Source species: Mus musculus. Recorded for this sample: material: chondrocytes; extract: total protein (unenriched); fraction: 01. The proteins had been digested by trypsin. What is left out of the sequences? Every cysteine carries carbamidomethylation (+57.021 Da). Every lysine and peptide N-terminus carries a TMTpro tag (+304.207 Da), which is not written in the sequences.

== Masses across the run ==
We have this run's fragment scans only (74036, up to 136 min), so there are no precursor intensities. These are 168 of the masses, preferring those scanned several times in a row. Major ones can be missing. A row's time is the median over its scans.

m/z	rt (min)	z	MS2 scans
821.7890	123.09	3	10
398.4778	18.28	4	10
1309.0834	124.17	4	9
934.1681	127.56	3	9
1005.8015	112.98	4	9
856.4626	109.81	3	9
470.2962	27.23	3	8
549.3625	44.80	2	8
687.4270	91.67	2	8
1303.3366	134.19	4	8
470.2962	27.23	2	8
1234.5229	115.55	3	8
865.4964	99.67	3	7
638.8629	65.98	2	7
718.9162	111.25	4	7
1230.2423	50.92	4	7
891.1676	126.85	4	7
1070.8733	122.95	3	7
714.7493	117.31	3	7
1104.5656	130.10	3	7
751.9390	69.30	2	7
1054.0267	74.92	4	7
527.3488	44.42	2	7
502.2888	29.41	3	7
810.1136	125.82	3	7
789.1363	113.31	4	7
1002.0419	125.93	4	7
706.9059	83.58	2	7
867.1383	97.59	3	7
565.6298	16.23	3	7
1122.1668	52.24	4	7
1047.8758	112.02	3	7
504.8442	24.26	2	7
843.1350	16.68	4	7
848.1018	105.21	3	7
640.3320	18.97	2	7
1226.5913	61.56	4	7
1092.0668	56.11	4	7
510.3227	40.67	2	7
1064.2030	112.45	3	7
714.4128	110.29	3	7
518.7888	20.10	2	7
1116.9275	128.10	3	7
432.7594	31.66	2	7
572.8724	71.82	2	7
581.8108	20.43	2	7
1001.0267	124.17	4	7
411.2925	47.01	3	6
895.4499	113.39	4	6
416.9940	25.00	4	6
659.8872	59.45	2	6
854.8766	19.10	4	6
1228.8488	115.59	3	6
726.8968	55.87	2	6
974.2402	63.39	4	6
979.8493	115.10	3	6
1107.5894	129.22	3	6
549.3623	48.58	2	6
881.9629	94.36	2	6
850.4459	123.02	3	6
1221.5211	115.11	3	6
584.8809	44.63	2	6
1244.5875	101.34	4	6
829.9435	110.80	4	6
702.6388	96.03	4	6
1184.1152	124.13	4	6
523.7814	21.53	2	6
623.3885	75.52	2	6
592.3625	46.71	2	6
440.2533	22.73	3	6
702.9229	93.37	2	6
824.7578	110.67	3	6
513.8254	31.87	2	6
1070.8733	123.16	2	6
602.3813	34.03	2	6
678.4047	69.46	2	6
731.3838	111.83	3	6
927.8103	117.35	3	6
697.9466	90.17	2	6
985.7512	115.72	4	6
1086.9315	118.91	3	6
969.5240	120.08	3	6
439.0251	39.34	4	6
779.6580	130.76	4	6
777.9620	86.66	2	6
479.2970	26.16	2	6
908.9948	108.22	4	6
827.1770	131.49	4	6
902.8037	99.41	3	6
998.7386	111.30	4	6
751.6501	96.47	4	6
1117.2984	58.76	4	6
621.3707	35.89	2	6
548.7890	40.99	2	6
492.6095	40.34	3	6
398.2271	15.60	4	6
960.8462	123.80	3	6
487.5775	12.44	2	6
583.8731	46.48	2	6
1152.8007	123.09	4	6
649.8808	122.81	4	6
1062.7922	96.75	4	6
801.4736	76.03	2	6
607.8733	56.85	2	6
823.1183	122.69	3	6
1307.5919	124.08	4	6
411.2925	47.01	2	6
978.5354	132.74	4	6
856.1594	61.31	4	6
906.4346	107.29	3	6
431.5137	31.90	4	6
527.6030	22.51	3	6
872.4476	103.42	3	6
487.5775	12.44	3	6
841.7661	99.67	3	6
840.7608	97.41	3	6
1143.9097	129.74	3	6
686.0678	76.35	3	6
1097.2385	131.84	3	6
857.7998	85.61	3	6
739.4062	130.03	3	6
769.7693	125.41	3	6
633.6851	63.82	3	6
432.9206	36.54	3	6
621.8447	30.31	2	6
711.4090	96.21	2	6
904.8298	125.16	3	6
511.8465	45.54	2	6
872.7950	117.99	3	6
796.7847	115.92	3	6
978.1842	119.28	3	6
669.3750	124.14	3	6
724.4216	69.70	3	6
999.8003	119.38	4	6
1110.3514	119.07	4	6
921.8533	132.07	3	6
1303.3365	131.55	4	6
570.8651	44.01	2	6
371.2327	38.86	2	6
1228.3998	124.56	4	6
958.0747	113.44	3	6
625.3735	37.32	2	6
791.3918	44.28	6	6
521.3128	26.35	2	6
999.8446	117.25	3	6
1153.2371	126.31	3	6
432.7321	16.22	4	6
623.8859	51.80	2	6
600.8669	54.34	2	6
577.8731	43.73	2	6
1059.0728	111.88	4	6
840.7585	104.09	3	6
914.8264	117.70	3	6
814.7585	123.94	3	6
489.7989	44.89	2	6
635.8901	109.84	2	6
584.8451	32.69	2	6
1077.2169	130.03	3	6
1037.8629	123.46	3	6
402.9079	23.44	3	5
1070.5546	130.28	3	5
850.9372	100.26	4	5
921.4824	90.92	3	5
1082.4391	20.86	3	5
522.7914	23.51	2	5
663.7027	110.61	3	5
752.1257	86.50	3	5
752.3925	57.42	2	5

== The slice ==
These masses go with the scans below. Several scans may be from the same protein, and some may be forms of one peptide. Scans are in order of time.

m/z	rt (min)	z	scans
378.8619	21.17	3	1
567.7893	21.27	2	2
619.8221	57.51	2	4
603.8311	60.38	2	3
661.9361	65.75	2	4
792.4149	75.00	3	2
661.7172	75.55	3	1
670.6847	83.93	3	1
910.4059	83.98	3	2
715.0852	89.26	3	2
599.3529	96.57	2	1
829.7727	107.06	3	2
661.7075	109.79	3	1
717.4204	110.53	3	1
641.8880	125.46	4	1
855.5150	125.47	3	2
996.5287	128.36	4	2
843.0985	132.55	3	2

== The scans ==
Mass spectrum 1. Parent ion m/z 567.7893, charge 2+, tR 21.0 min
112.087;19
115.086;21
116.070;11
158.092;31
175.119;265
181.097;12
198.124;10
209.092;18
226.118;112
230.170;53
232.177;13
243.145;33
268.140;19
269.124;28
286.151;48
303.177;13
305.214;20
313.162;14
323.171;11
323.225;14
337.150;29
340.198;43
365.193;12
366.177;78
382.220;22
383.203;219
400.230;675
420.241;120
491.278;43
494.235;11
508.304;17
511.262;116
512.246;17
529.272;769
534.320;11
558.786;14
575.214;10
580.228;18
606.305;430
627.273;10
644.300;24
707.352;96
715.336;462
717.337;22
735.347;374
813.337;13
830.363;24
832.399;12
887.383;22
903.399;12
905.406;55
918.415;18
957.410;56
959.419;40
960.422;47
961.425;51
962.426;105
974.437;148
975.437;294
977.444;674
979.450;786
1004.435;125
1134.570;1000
Sequences that fit: {"DADEPQR": "almost certain, 99%"}
Fragment annotation:
112.087,immonium R-NH3
158.092,y1-NH3
175.119,y1
198.124,int(PQ-CO)
226.118,int(PQ)
286.151,y2-NH3
303.177,y2
305.214,cleaved tag
382.220,y3-H2O
383.203,y3-NH3
400.230,y3
420.241,b1
491.278,b2
511.262,y4-H2O
512.246,y4-NH3
529.272,y4
558.786,p-H2O 2+
606.305,b3
627.273,y5-NH3
644.300,y5
707.352,a4
715.336,y6
717.337,b4-H2O
735.347,b4
832.399,b5
1134.570,p

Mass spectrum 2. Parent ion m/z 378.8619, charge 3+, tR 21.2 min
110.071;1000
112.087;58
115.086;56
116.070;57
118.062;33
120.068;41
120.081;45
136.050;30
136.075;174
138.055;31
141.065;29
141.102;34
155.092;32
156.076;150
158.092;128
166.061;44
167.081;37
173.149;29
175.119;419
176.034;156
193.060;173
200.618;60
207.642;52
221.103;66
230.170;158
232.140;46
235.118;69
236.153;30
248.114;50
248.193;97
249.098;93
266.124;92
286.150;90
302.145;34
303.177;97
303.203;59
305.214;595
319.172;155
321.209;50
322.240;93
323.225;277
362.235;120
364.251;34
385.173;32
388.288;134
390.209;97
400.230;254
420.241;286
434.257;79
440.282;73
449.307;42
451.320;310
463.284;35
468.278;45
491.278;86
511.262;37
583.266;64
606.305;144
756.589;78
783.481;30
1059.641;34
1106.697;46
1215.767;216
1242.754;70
The same neutral mass as scan 1, at another charge and at about the same time. Shared peaks include that scan's b1, b2, b3, y1, y2 and y3.
Sequences that fit: {"DADEPQR": "almost certain, 98%"}
Fragment annotation:
112.087,immonium R-NH3
158.092,y1-NH3
175.119,y1
200.618,y3 2+
286.150,y2-NH3
303.177,y2
305.214,cleaved tag
400.230,y3
420.241,b1
463.284,a2
491.278,b2
511.262,y4-H2O
606.305,b3

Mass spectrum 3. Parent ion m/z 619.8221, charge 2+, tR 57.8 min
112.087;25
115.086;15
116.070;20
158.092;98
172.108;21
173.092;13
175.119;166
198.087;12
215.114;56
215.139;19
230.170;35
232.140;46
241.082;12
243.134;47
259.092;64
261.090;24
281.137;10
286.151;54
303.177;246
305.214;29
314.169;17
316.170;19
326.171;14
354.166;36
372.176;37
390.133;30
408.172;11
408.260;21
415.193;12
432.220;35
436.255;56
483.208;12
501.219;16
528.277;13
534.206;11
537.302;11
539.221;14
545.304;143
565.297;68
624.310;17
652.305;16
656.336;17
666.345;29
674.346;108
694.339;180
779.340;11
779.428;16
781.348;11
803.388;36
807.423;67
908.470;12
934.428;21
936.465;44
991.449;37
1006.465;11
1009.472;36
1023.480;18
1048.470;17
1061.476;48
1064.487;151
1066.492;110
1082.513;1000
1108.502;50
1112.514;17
Sequences that fit: {"MEELEAGR": "almost certain, 99%"}
Fragment annotation:
112.087,immonium R-NH3
158.092,y1-NH3
175.119,y1
215.114,y2-NH3
215.139,int(EL-CO)
232.140,y2
241.082,int(EE-H2O)
243.134,int(EL)
259.092,int(EE)
286.151,y3-NH3
303.177,y3
305.214,cleaved tag
314.169,int(LEA)
354.166,int(EEL-H2O)
372.176,int(EEL)
408.260,a1
415.193,y4-NH3
432.220,y4
436.255,b1
501.219,int(EELE)
528.277,y5-NH3
537.302,a2
545.304,y5
565.297,b2
656.336,y6-H2O
666.345,a3
674.346,y6
694.339,b3
779.428,a4
803.388,y7
807.423,b4
908.470,a5
936.465,b5

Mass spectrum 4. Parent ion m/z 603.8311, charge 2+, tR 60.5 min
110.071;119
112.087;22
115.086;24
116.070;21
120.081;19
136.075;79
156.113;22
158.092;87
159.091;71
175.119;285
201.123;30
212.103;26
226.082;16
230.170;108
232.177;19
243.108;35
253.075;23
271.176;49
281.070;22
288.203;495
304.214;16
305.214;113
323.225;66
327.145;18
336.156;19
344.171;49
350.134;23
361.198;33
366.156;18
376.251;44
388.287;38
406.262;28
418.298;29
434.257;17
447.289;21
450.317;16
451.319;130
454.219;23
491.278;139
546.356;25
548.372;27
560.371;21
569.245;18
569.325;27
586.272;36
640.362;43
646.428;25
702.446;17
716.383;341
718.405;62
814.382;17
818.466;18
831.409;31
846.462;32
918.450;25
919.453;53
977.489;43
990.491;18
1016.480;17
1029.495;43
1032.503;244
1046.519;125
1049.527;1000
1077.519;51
Sequences that fit: {"ADINQWR": "highly likely, 95%"}
Fragment annotation:
112.087,immonium R-NH3
158.092,y1-NH3
159.091,immonium W
175.119,y1
305.214,cleaved tag
344.171,y2-NH3
361.198,y2
376.251,b1
491.278,b2
586.272,y4-NH3
716.383,y5
718.405,b4
814.382,y6-NH3
818.466,a5
831.409,y6
846.462,b5

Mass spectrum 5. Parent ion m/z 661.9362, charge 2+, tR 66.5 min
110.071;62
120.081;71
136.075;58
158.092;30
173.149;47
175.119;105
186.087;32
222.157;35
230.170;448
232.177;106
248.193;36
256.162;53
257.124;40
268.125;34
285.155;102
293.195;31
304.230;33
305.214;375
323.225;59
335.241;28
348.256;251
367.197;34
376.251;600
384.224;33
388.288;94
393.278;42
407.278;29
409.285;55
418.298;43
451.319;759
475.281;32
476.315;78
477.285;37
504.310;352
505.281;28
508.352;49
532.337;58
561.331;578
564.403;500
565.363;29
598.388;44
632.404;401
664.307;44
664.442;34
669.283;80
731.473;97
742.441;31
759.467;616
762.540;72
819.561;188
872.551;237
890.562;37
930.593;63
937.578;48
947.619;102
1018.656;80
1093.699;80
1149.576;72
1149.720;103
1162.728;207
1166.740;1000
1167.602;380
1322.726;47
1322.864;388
Sequences that fit: {"AQGVVLK": "highly likely, 95%"}
Fragment annotation:
158.092,int(QG-CO)
186.087,int(QG)
285.155,int(QGV)
305.214,cleaved tag
348.256,a1
376.251,b1
384.224,int(QGVV)
451.319,y1
476.315,a2
504.310,b2
561.331,b3
564.403,y2
731.473,a5
742.441,b5-NH3
759.467,b5
762.540,y4
819.561,y5
872.551,b6
930.593,y6-NH3
947.619,y6
1322.864,p

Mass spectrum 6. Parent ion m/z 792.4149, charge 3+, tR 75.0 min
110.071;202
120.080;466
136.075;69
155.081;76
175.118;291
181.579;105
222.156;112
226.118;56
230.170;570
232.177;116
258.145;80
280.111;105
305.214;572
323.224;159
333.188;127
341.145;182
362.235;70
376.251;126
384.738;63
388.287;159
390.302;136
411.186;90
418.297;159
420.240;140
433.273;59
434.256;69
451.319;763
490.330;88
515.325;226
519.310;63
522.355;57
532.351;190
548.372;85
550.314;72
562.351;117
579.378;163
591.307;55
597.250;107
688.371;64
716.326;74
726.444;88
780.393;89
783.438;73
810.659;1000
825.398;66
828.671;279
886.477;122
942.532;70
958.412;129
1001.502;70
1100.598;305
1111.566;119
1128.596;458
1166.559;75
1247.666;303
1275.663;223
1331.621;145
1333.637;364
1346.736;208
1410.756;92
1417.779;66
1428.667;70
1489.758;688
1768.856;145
Sequences that fit: {"ARPPSEGEFVDCFQK": "almost certain, 99%"}
Fragment annotation:
120.080,immonium F
305.214,cleaved tag
376.251,b1
411.186,int(PPSE)
451.319,y1
515.325,b2-NH3
532.351,b2
562.351,y2-NH3
579.378,y2
597.250,int(PPSEGE)
825.398,b12 2+
886.477,y4
942.532,b6
1001.502,y5
1100.598,a8
1111.566,b8-NH3
1128.596,b8
1247.666,a9
1275.663,b9
1489.758,b11

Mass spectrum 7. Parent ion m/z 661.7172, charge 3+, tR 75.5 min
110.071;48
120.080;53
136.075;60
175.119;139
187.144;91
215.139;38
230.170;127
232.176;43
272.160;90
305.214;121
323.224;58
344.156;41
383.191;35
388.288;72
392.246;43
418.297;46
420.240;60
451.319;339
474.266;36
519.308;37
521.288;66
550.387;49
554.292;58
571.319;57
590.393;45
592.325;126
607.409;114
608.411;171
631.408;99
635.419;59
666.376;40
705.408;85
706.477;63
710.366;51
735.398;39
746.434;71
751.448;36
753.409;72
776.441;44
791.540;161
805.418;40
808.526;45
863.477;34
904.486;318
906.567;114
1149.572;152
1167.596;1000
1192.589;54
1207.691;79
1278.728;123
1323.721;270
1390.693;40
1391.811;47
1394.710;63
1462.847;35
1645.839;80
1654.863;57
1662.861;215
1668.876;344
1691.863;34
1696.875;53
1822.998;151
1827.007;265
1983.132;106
Sequences that fit: {"SEAIASVDDAIRK": "almost certain, 99%"}
Fragment annotation:
272.160,int(IAS)
305.214,cleaved tag
392.246,b1
451.319,y1
521.288,b2
590.393,y2-NH3
592.325,b3
705.408,b4
776.441,b5
791.540,y4
863.477,b6
906.567,y5
1192.589,b9
1207.691,y8
1278.728,y9
1391.811,y10
1462.847,y11
1983.132,p
Likely co-fragmented peptide: DVFSPIGER (2+, m/z 662.37): y1 175.119, y4 474.266, b2 519.308, y5 571.319, b3 666.376, b4 753.409, y7 805.418, y8 904.486

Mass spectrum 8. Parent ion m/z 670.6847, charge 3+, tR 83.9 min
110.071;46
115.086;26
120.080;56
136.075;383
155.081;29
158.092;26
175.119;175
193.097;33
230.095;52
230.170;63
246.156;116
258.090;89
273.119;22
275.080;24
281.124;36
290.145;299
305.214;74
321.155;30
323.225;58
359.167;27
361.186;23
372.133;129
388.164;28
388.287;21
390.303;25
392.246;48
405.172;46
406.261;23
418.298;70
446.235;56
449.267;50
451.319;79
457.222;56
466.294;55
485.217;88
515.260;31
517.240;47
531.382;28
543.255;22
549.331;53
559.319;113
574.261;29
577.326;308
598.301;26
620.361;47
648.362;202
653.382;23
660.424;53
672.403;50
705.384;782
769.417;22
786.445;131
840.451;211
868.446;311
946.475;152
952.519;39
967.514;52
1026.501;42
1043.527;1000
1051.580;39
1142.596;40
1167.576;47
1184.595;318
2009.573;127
Sequences that fit: {"SGQAGYVPCNILAEAR": "almost certain, 99%"}
Fragment annotation:
136.075,immonium Y
158.092,y1-NH3
175.119,y1
230.095,int(PC-CO)
246.156,y2
258.090,int(PC)
275.080,int(CN)
305.214,cleaved tag
372.133,int(PCN)
388.164,int(CNI)
392.246,b1
446.235,y4
449.267,b2
485.217,int(PCNI)
549.331,a3
559.319,y5
577.326,b3
598.301,int(PCNIL)
648.362,b4
672.403,y6
705.384,b5
769.417,y7-NH3
786.445,y7
840.451,a6
868.446,b6
946.475,y8
967.514,b7
1026.501,y9-NH3
1043.527,y9
1142.596,y10

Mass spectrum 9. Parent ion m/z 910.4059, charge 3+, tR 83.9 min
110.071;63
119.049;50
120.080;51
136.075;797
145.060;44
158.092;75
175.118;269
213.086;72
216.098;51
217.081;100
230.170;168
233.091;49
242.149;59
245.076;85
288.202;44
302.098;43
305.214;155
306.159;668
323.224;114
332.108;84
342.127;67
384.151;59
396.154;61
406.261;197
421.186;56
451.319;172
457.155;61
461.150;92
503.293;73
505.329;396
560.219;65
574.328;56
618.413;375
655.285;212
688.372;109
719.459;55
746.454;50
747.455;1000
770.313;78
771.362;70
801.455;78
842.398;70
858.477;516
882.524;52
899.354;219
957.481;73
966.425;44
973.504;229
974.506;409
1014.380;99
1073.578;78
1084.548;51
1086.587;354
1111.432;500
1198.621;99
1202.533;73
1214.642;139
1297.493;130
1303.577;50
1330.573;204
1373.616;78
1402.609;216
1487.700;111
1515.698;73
Sequences that fit: {"TVIEYYSASNGEPDEDAYDMR": "highly likely, 90%"}
Fragment annotation:
136.075,immonium Y
158.092,y1-NH3
175.118,y1
213.086,int(PD)
217.081,int(DE-CO)
245.076,int(DE)
305.214,cleaved tag
306.159,y2
342.127,int(EPD)
406.261,b1
421.186,y3
457.155,int(PDED)
505.329,b2
618.413,b3
655.285,y5
719.459,a4
747.455,b4
770.313,y6
899.354,y7
1014.380,y8
1073.578,b6
1111.432,y9
1297.493,y11

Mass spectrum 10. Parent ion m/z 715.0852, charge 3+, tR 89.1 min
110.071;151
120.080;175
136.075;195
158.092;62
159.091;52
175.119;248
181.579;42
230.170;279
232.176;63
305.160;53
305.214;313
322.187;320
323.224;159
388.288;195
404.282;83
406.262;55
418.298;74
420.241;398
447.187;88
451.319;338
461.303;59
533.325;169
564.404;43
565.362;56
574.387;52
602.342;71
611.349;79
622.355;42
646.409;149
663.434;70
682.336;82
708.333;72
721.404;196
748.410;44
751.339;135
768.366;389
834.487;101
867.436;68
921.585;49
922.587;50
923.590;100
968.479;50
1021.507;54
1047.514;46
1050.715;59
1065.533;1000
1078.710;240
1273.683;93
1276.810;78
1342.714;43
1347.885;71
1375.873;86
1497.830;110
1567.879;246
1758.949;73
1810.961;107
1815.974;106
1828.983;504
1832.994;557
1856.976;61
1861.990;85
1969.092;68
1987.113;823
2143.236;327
Sequences that fit: {"DILKPTVPYGEFR": "almost certain, 99%"}
Fragment annotation:
120.080,immonium F
136.075,immonium Y
158.092,y1-NH3
175.119,y1
305.160,y2-NH3
305.214,cleaved tag
322.187,y2
420.241,b1
447.187,int(PYGE)
533.325,b2
646.409,b3
751.339,y6-NH3
768.366,y6
867.436,y7
968.479,y8
1050.715,a4
1065.533,y9
1078.710,b4
1276.810,b6
1347.885,a7
1375.873,b7
1497.830,y10
2143.236,p

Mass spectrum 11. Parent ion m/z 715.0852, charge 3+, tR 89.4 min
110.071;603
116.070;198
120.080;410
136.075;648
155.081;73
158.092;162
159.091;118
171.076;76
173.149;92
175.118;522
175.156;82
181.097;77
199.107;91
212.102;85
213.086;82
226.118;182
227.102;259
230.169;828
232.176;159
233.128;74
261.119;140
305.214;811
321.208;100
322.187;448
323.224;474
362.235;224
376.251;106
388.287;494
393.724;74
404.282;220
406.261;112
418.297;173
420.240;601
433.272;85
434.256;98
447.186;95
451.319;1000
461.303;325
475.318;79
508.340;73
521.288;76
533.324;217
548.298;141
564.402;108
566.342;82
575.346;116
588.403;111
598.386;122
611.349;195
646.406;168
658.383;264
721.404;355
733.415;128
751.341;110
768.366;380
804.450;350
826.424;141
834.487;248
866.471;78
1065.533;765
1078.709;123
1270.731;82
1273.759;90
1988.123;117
The same precursor as scan 10 and at about the same time. Shared peaks include scan 10's b1, b2, b3, b4, y1, y2, y6 and y9.
Sequences that fit: {"DILKPTVPYGEFR": "almost certain, 99%"}
Fragment annotation:
120.080,immonium F
136.075,immonium Y
158.092,y1-NH3
175.118,y1
226.118,y3 2+
305.214,cleaved tag
322.187,y2
420.240,b1
447.186,int(PYGE)
533.324,b2
646.406,b3
751.341,y6-NH3
768.366,y6
1065.533,y9
1078.709,b4

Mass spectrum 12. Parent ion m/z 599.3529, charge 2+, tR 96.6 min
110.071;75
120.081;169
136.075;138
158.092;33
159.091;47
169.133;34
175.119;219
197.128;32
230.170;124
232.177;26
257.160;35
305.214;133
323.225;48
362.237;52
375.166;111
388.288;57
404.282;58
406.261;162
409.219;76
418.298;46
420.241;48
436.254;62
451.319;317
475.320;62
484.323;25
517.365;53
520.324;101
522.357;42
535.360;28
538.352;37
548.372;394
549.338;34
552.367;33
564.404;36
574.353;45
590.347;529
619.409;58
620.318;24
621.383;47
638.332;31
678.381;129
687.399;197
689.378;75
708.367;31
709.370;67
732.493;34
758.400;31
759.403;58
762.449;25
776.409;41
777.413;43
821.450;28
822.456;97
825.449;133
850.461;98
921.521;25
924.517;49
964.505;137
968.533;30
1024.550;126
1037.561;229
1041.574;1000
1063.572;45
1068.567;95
Sequences that fit: {"MIEFVVR": "almost certain, 98%"}
Fragment annotation:
120.081,immonium F
158.092,y1-NH3
175.119,y1
257.160,y2-NH3
305.214,cleaved tag
436.254,b1
520.324,y4
549.338,b2
590.347,p-H2O 2+
678.381,b3
762.449,y6
825.449,b4
924.517,b5

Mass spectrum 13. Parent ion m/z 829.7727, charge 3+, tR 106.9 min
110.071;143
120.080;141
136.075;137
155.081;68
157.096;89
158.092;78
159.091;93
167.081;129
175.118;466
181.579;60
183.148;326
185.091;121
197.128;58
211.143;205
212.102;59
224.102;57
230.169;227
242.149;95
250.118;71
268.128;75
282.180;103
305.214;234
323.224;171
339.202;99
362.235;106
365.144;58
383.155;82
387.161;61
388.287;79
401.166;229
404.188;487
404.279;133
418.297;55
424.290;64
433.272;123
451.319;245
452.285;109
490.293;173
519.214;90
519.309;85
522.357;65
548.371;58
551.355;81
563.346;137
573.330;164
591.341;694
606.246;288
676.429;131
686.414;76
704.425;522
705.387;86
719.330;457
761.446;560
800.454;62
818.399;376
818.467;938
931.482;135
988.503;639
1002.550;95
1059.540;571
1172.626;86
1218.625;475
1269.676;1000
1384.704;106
Sequences that fit: {"GAGTLGGPSTDPLAGLVLSDNDR": "almost certain, 99%"}
Fragment annotation:
155.081,int(GP)
157.096,int(PS-CO)
158.092,y1-NH3
167.081,int(PS-H2O)
175.118,y1
183.148,int(PL-CO)
185.091,int(PS)
211.143,int(PL)
212.102,int(GGP)
242.149,int(LAG)
282.180,int(PLA)
305.214,cleaved tag
339.202,int(PLAG)
362.235,b1
387.161,y3-NH3
401.166,int(PSTD)
404.188,y3
433.272,b2
452.285,int(PLAGL)
490.293,b3
519.214,y4
551.355,int(PLAGLV)
563.346,a4
573.330,b4-H2O
591.341,b4
606.246,y5
676.429,a5
686.414,b5-H2O
704.425,b5
719.330,y6
761.446,b6
800.454,b7-H2O
818.399,y7
818.467,b7
931.482,y8
988.503,y9
1002.550,b9
1059.540,y10
1172.626,y11
1218.625,b11
1269.676,y12
1384.704,y13

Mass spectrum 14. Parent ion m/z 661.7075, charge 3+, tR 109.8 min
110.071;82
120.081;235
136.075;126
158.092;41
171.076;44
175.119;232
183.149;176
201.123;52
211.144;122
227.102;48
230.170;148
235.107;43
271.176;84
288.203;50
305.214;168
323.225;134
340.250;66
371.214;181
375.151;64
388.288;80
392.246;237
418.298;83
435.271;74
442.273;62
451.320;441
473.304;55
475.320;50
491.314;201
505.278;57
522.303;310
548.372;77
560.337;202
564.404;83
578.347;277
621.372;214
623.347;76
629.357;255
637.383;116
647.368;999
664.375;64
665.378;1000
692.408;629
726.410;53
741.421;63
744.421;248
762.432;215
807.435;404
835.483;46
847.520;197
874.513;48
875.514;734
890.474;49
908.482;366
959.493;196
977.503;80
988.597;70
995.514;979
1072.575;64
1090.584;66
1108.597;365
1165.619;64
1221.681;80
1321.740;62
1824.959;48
Sequences that fit: {"SVSSPLLSTDAVSFLR": "almost certain, 99%"}
Fragment annotation:
120.081,immonium F
158.092,y1-NH3
175.119,y1
183.149,int(PL-CO)
201.123,int(LS)
211.144,int(PL)
235.107,int(SF)
271.176,y2-NH3
288.203,y2
305.214,cleaved tag
375.151,int(STDA)
392.246,b1
435.271,y3
473.304,b2-H2O
491.314,b2
505.278,y4-NH3
522.303,y4
560.337,b3-H2O
578.347,b3
621.372,y5
637.383,a4
647.368,b4-H2O
665.378,b4
692.408,y6
744.421,b5-H2O
762.432,b5
807.435,y7
847.520,a6
875.514,b6
890.474,y8-H2O
908.482,y8
977.503,y9-H2O
988.597,b7
995.514,y9
1090.584,y10-H2O
1108.597,y10
1221.681,y11

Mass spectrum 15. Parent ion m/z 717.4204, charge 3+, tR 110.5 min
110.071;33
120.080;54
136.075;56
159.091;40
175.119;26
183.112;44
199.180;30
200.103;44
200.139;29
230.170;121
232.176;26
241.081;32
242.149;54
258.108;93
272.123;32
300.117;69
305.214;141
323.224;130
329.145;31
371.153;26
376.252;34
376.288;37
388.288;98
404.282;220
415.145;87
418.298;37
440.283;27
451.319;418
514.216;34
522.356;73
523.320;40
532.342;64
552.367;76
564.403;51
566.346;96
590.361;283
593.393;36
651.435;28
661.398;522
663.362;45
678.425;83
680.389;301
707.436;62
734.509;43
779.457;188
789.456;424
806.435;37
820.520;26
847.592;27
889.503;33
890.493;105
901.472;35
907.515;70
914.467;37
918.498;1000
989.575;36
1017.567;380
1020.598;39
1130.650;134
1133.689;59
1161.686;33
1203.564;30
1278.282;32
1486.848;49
Sequences that fit: {"VWAQEVLLQVNDK": "almost certain, 99%"}
Fragment annotation:
159.091,immonium W
200.103,int(AQ)
242.149,int(LQ)
258.108,int(QE)
305.214,cleaved tag
329.145,int(AQE)
376.288,a1
404.282,b1
451.319,y1
566.346,y2
590.361,b2
661.398,b3
663.362,y3-NH3
680.389,y3
779.457,y4
789.456,b4
889.503,y5-H2O
890.493,y5-NH3
901.472,b5-NH3
907.515,y5
918.498,b5
989.575,a6
1017.567,b6
1020.598,y6
1130.650,b7
1133.689,y7

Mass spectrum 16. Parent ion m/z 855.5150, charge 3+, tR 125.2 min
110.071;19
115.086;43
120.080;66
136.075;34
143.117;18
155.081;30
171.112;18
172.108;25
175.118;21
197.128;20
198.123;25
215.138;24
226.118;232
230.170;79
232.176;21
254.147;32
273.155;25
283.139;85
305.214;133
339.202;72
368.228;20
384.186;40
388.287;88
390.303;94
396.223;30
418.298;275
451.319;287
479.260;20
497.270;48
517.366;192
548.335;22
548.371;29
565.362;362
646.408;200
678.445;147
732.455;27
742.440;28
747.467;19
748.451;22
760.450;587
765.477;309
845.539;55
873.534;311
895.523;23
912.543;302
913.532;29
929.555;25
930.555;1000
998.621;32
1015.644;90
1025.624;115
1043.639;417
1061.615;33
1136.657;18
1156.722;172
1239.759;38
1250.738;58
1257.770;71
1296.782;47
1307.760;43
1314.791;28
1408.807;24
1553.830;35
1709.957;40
Sequences that fit: {"IVENLGILTGPQLFSLNK": "almost certain, 99%"}
Fragment annotation:
120.080,immonium F
143.117,int(LG-CO)
155.081,int(GP)
171.112,int(LG)
197.128,int(LT-H2O)
198.123,int(PQ-CO)
215.138,int(LT)
226.118,int(PQ)
283.139,int(GPQ)
305.214,cleaved tag
339.202,int(PQL)
384.186,int(TGPQ)
390.303,a1
396.223,int(GPQL)
418.298,b1
451.319,y1
517.366,b2
548.335,y2-NH3
565.362,y2
646.408,b3
678.445,y3
732.455,a4
742.440,b4-H2O
747.467,y4-H2O
748.451,y4-NH3
760.450,b4
765.477,y4
845.539,a5
873.534,b5
895.523,y5-NH3
912.543,y5
913.532,b6-NH3
930.555,b6
1015.644,a7
1025.624,y6
1043.639,b7
1136.657,y7-NH3
1156.722,b8
1239.759,b9-H2O
1250.738,y8
1257.770,b9
1296.782,b10-H2O
1307.760,y9
1314.791,b10
1408.807,y10

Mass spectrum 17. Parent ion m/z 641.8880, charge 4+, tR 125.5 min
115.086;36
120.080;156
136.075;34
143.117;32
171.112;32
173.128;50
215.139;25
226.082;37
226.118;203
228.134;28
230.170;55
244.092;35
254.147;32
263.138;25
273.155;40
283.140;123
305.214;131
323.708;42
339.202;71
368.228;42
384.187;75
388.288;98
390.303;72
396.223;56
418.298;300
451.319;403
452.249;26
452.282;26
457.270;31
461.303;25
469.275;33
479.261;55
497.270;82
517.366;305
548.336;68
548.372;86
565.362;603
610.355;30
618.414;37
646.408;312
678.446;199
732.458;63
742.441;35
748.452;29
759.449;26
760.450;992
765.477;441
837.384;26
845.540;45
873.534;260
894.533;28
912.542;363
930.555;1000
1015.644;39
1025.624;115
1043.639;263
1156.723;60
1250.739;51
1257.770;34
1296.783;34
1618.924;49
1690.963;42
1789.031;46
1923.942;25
Same neutral mass as scan 16, in a different charge state and at about the same time. The peaks in common include that scan's b9, y1, y2, y3, y4, y5, y6 and y8.
Sequences that fit: {"IVENLGILTGPQLFSLNK": "almost certain, 99%"}
Fragment annotation:
120.080,immonium F
143.117,int(LG-CO)
171.112,int(LG)
215.139,int(LT)
226.082,int(EN-H2O)
226.118,int(PQ)
228.134,int(NL)
244.092,int(EN)
283.140,int(GPQ)
305.214,cleaved tag
339.202,int(PQL)
384.187,int(TGPQ)
390.303,a1
396.223,int(GPQL)
418.298,b1
451.319,y1
517.366,b2
548.336,y2-NH3
565.362,y2
618.414,a3
646.408,b3
678.446,y3
732.458,a4
742.441,b4-H2O
748.452,y4-NH3
760.450,b4
765.477,y4
845.540,a5
873.534,b5
894.533,y5-H2O
912.542,y5
930.555,b6
1015.644,a7
1025.624,y6
1043.639,b7
1156.723,b8
1250.739,y8
1257.770,b9
1296.783,b10-H2O

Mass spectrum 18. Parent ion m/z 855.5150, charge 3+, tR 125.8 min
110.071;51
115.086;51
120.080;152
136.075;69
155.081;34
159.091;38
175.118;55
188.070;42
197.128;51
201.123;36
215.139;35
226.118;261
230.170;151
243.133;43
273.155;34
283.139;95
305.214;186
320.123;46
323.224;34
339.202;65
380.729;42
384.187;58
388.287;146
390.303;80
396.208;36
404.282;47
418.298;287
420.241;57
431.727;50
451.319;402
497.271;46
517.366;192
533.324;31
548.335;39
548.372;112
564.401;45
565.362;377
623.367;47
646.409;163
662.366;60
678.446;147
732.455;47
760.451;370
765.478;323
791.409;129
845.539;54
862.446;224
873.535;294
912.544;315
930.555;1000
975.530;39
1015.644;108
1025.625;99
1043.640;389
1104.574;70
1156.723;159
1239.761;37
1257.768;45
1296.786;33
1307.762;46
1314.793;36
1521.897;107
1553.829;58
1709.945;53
Same precursor as scan 16. Recurring here: scan 16's b10, y1, y2, y3, y4, y5, y6 and y9.
Sequences that fit: {"IVENLGILTGPQLFSLNK": "almost certain, 99%"}
Fragment annotation:
120.080,immonium F
155.081,int(GP)
197.128,int(LT-H2O)
201.123,int(SL)
215.139,int(LT)
226.118,int(PQ)
283.139,int(GPQ)
305.214,cleaved tag
339.202,int(PQL)
384.187,int(TGPQ)
390.303,a1
418.298,b1
451.319,y1
517.366,b2
548.335,y2-NH3
565.362,y2
646.409,b3
678.446,y3
732.455,a4
760.451,b4
765.478,y4
845.539,a5
873.535,b5
912.544,y5
930.555,b6
1015.644,a7
1025.625,y6
1043.640,b7
1156.723,b8
1239.761,b9-H2O
1257.768,b9
1296.786,b10-H2O
1307.762,y9
1314.793,b10
1521.897,y11

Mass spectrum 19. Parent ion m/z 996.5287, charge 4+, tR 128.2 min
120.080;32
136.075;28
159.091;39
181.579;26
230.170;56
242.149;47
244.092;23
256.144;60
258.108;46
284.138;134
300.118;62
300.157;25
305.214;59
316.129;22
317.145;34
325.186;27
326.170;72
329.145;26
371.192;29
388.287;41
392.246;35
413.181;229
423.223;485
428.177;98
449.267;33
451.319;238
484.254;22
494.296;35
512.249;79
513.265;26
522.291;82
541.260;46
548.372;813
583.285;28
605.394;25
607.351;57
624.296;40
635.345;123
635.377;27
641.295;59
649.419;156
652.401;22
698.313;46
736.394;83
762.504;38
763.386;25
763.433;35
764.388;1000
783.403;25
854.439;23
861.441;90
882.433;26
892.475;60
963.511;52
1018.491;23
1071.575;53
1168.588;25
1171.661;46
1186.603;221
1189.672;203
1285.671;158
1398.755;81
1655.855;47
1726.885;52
Sequences that fit: {"SGWEPPLDVLQEAPWEVEGLASVPSDQLTPK": "almost certain, 99%"}
Fragment annotation:
159.091,immonium W
242.149,int(LQ)
244.092,int(DQ)
256.144,int(PW-CO)
258.108,int(QE)
284.138,int(PW)
300.118,int(PSD)
300.157,int(EGL)
305.214,cleaved tag
316.129,int(WE)
326.170,int(PLD)
329.145,int(QEA)
371.192,int(LQE)
392.246,b1
413.181,int(WEP)
423.223,int(PPLD)
428.177,int(PSDQ)
449.267,b2
451.319,y1
494.296,y6-H2O 2+
512.249,int(PWEV)
522.291,int(PPLDV)
541.260,int(PSDQL)
548.372,y2
607.351,a3
635.345,b3
635.377,int(PPLDVL)
641.295,int(PWEVE)
649.419,y3
698.313,int(PWEVEG)
736.394,a4
762.504,y4
764.388,b4
861.441,b5
1071.575,b7
1168.588,b8-H2O
1171.661,y8-H2O
1186.603,b8
1189.672,y8
1285.671,b9
1398.755,b10
1655.855,b12
1726.885,b13

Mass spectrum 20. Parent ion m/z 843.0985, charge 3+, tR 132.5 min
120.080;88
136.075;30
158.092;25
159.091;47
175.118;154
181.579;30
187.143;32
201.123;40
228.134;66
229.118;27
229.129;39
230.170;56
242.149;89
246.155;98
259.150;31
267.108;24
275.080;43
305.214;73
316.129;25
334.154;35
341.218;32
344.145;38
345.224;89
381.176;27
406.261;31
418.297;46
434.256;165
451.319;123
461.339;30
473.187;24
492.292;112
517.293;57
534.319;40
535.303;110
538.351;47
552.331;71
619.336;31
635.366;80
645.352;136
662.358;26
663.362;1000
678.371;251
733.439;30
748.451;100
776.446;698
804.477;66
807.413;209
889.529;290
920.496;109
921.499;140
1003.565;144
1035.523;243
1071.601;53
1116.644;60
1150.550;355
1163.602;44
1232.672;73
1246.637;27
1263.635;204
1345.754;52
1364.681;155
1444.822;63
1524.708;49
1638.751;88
Sequences that fit: {"ETQILNCTLDDIEWFVAR": "almost certain, 99%"}
Fragment annotation:
120.080,immonium F
158.092,y1-NH3
159.091,immonium W
175.118,y1
201.123,int(LD-CO)
228.134,int(LN)
229.118,int(LD)
229.129,y2-NH3
242.149,int(QI)
246.155,y2
275.080,int(NC)
305.214,cleaved tag
316.129,int(EW)
334.154,int(WF)
341.218,int(ILN)
344.145,int(LDD)
345.224,y3
406.261,a1
434.256,b1
473.187,int(DDIE)
492.292,y4
517.293,b2-H2O
535.303,b2
635.366,a3
645.352,b3-H2O
663.362,b3
678.371,y5
748.451,a4
776.446,b4
807.413,y6
889.529,b5
920.496,y7
1003.565,b6
1035.523,y8
1150.550,y9
1163.602,b7
1246.637,b8-H2O
1263.635,y10
1364.681,y11
1524.708,y12
1638.751,y13

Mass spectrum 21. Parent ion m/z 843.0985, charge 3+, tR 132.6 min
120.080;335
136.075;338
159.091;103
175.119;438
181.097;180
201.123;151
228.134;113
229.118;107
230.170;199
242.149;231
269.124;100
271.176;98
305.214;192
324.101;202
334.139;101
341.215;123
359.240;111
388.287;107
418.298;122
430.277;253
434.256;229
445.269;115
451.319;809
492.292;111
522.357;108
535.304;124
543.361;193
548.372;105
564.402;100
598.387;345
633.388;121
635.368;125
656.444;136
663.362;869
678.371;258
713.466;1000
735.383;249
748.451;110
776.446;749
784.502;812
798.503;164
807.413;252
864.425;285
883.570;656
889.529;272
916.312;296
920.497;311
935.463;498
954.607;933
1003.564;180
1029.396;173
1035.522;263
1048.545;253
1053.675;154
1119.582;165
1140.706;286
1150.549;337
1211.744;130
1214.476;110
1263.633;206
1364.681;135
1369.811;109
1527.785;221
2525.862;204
The same precursor as scan 20 and at about the same time. The peaks in common include scan 20's y4, y5, y6, y7, y8, y9, y10 and y11.
Sequences that fit: {"ETQILNCTLDDIEWFVAR": "almost certain, 99%"}
Fragment annotation:
120.080,immonium F
159.091,immonium W
175.119,y1
305.214,cleaved tag
341.215,int(ILN)
434.256,b1
492.292,y4
535.304,b2
635.368,a3
663.362,b3
678.371,y5
748.451,a4
776.446,b4
807.413,y6
889.529,b5
920.497,y7
1003.564,b6
1035.522,y8
1150.549,y9
1263.633,y10
1364.681,y11

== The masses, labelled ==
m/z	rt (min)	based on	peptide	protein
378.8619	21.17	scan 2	DADEPQR	Galk1
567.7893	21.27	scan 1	DADEPQR	Galk1
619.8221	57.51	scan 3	MEELEAGR	Galk1
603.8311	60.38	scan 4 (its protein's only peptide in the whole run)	ADINQWR	Nt5e (rests on one peptide)
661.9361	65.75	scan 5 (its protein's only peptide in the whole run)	AQGVVLK	Arpc5l (rests on one peptide)
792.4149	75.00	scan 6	ARPPSEGEFVDCFQK	Eps8l2
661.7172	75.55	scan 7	SEAIASVDDAIRK	Eps8l2
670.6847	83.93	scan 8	SGQAGYVPCNILAEAR	Eps8l2
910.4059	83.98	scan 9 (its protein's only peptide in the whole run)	TVIEYYSASNGEPDEDAYDMR	Naa20 (rests on one peptide)
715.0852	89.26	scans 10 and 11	DILKPTVPYGEFR	Mapk7
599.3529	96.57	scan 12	MIEFVVR	U2surp
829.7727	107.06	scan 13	GAGTLGGPSTDPLAGLVLSDNDR	Mapk7
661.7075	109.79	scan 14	SVSSPLLSTDAVSFLR	Eps8l2
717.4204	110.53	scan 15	VWAQEVLLQVNDK	Eps8l2
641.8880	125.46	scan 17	IVENLGILTGPQLFSLNK	Eps8l2
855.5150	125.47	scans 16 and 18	IVENLGILTGPQLFSLNK	Eps8l2
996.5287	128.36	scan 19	SGWEPPLDVLQEAPWEVEGLASVPSDQLTPK	Eps8l2
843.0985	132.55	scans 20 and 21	ETQILNCTLDDIEWFVAR	Eps8l2

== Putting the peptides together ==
- Scans 1, 2 and 3: 2 peptides of Galactokinase (Galk1, Q9R0N0). These scans cover residues 81-87 and 260-267 of its 392 residues.
- Scans 6, 7, 8, 14, 15, 16, 17, 18, 19, 20 and 21: 8 peptides of Epidermal growth factor receptor kinase substrate 8-like protein 2 (Eps8l2, Q99K30). These scans cover residues 65-77, 87-99, 258-275, 309-323, 369-384, 424-454, 538-553 and 649-666 of its 729 residues.
- Scans 10, 11 and 13: 2 peptides of Mitogen-activated protein kinase 7 (Mapk7, Q9WVS8). These scans cover residues 119-131 and 544-566 of its 806 residues.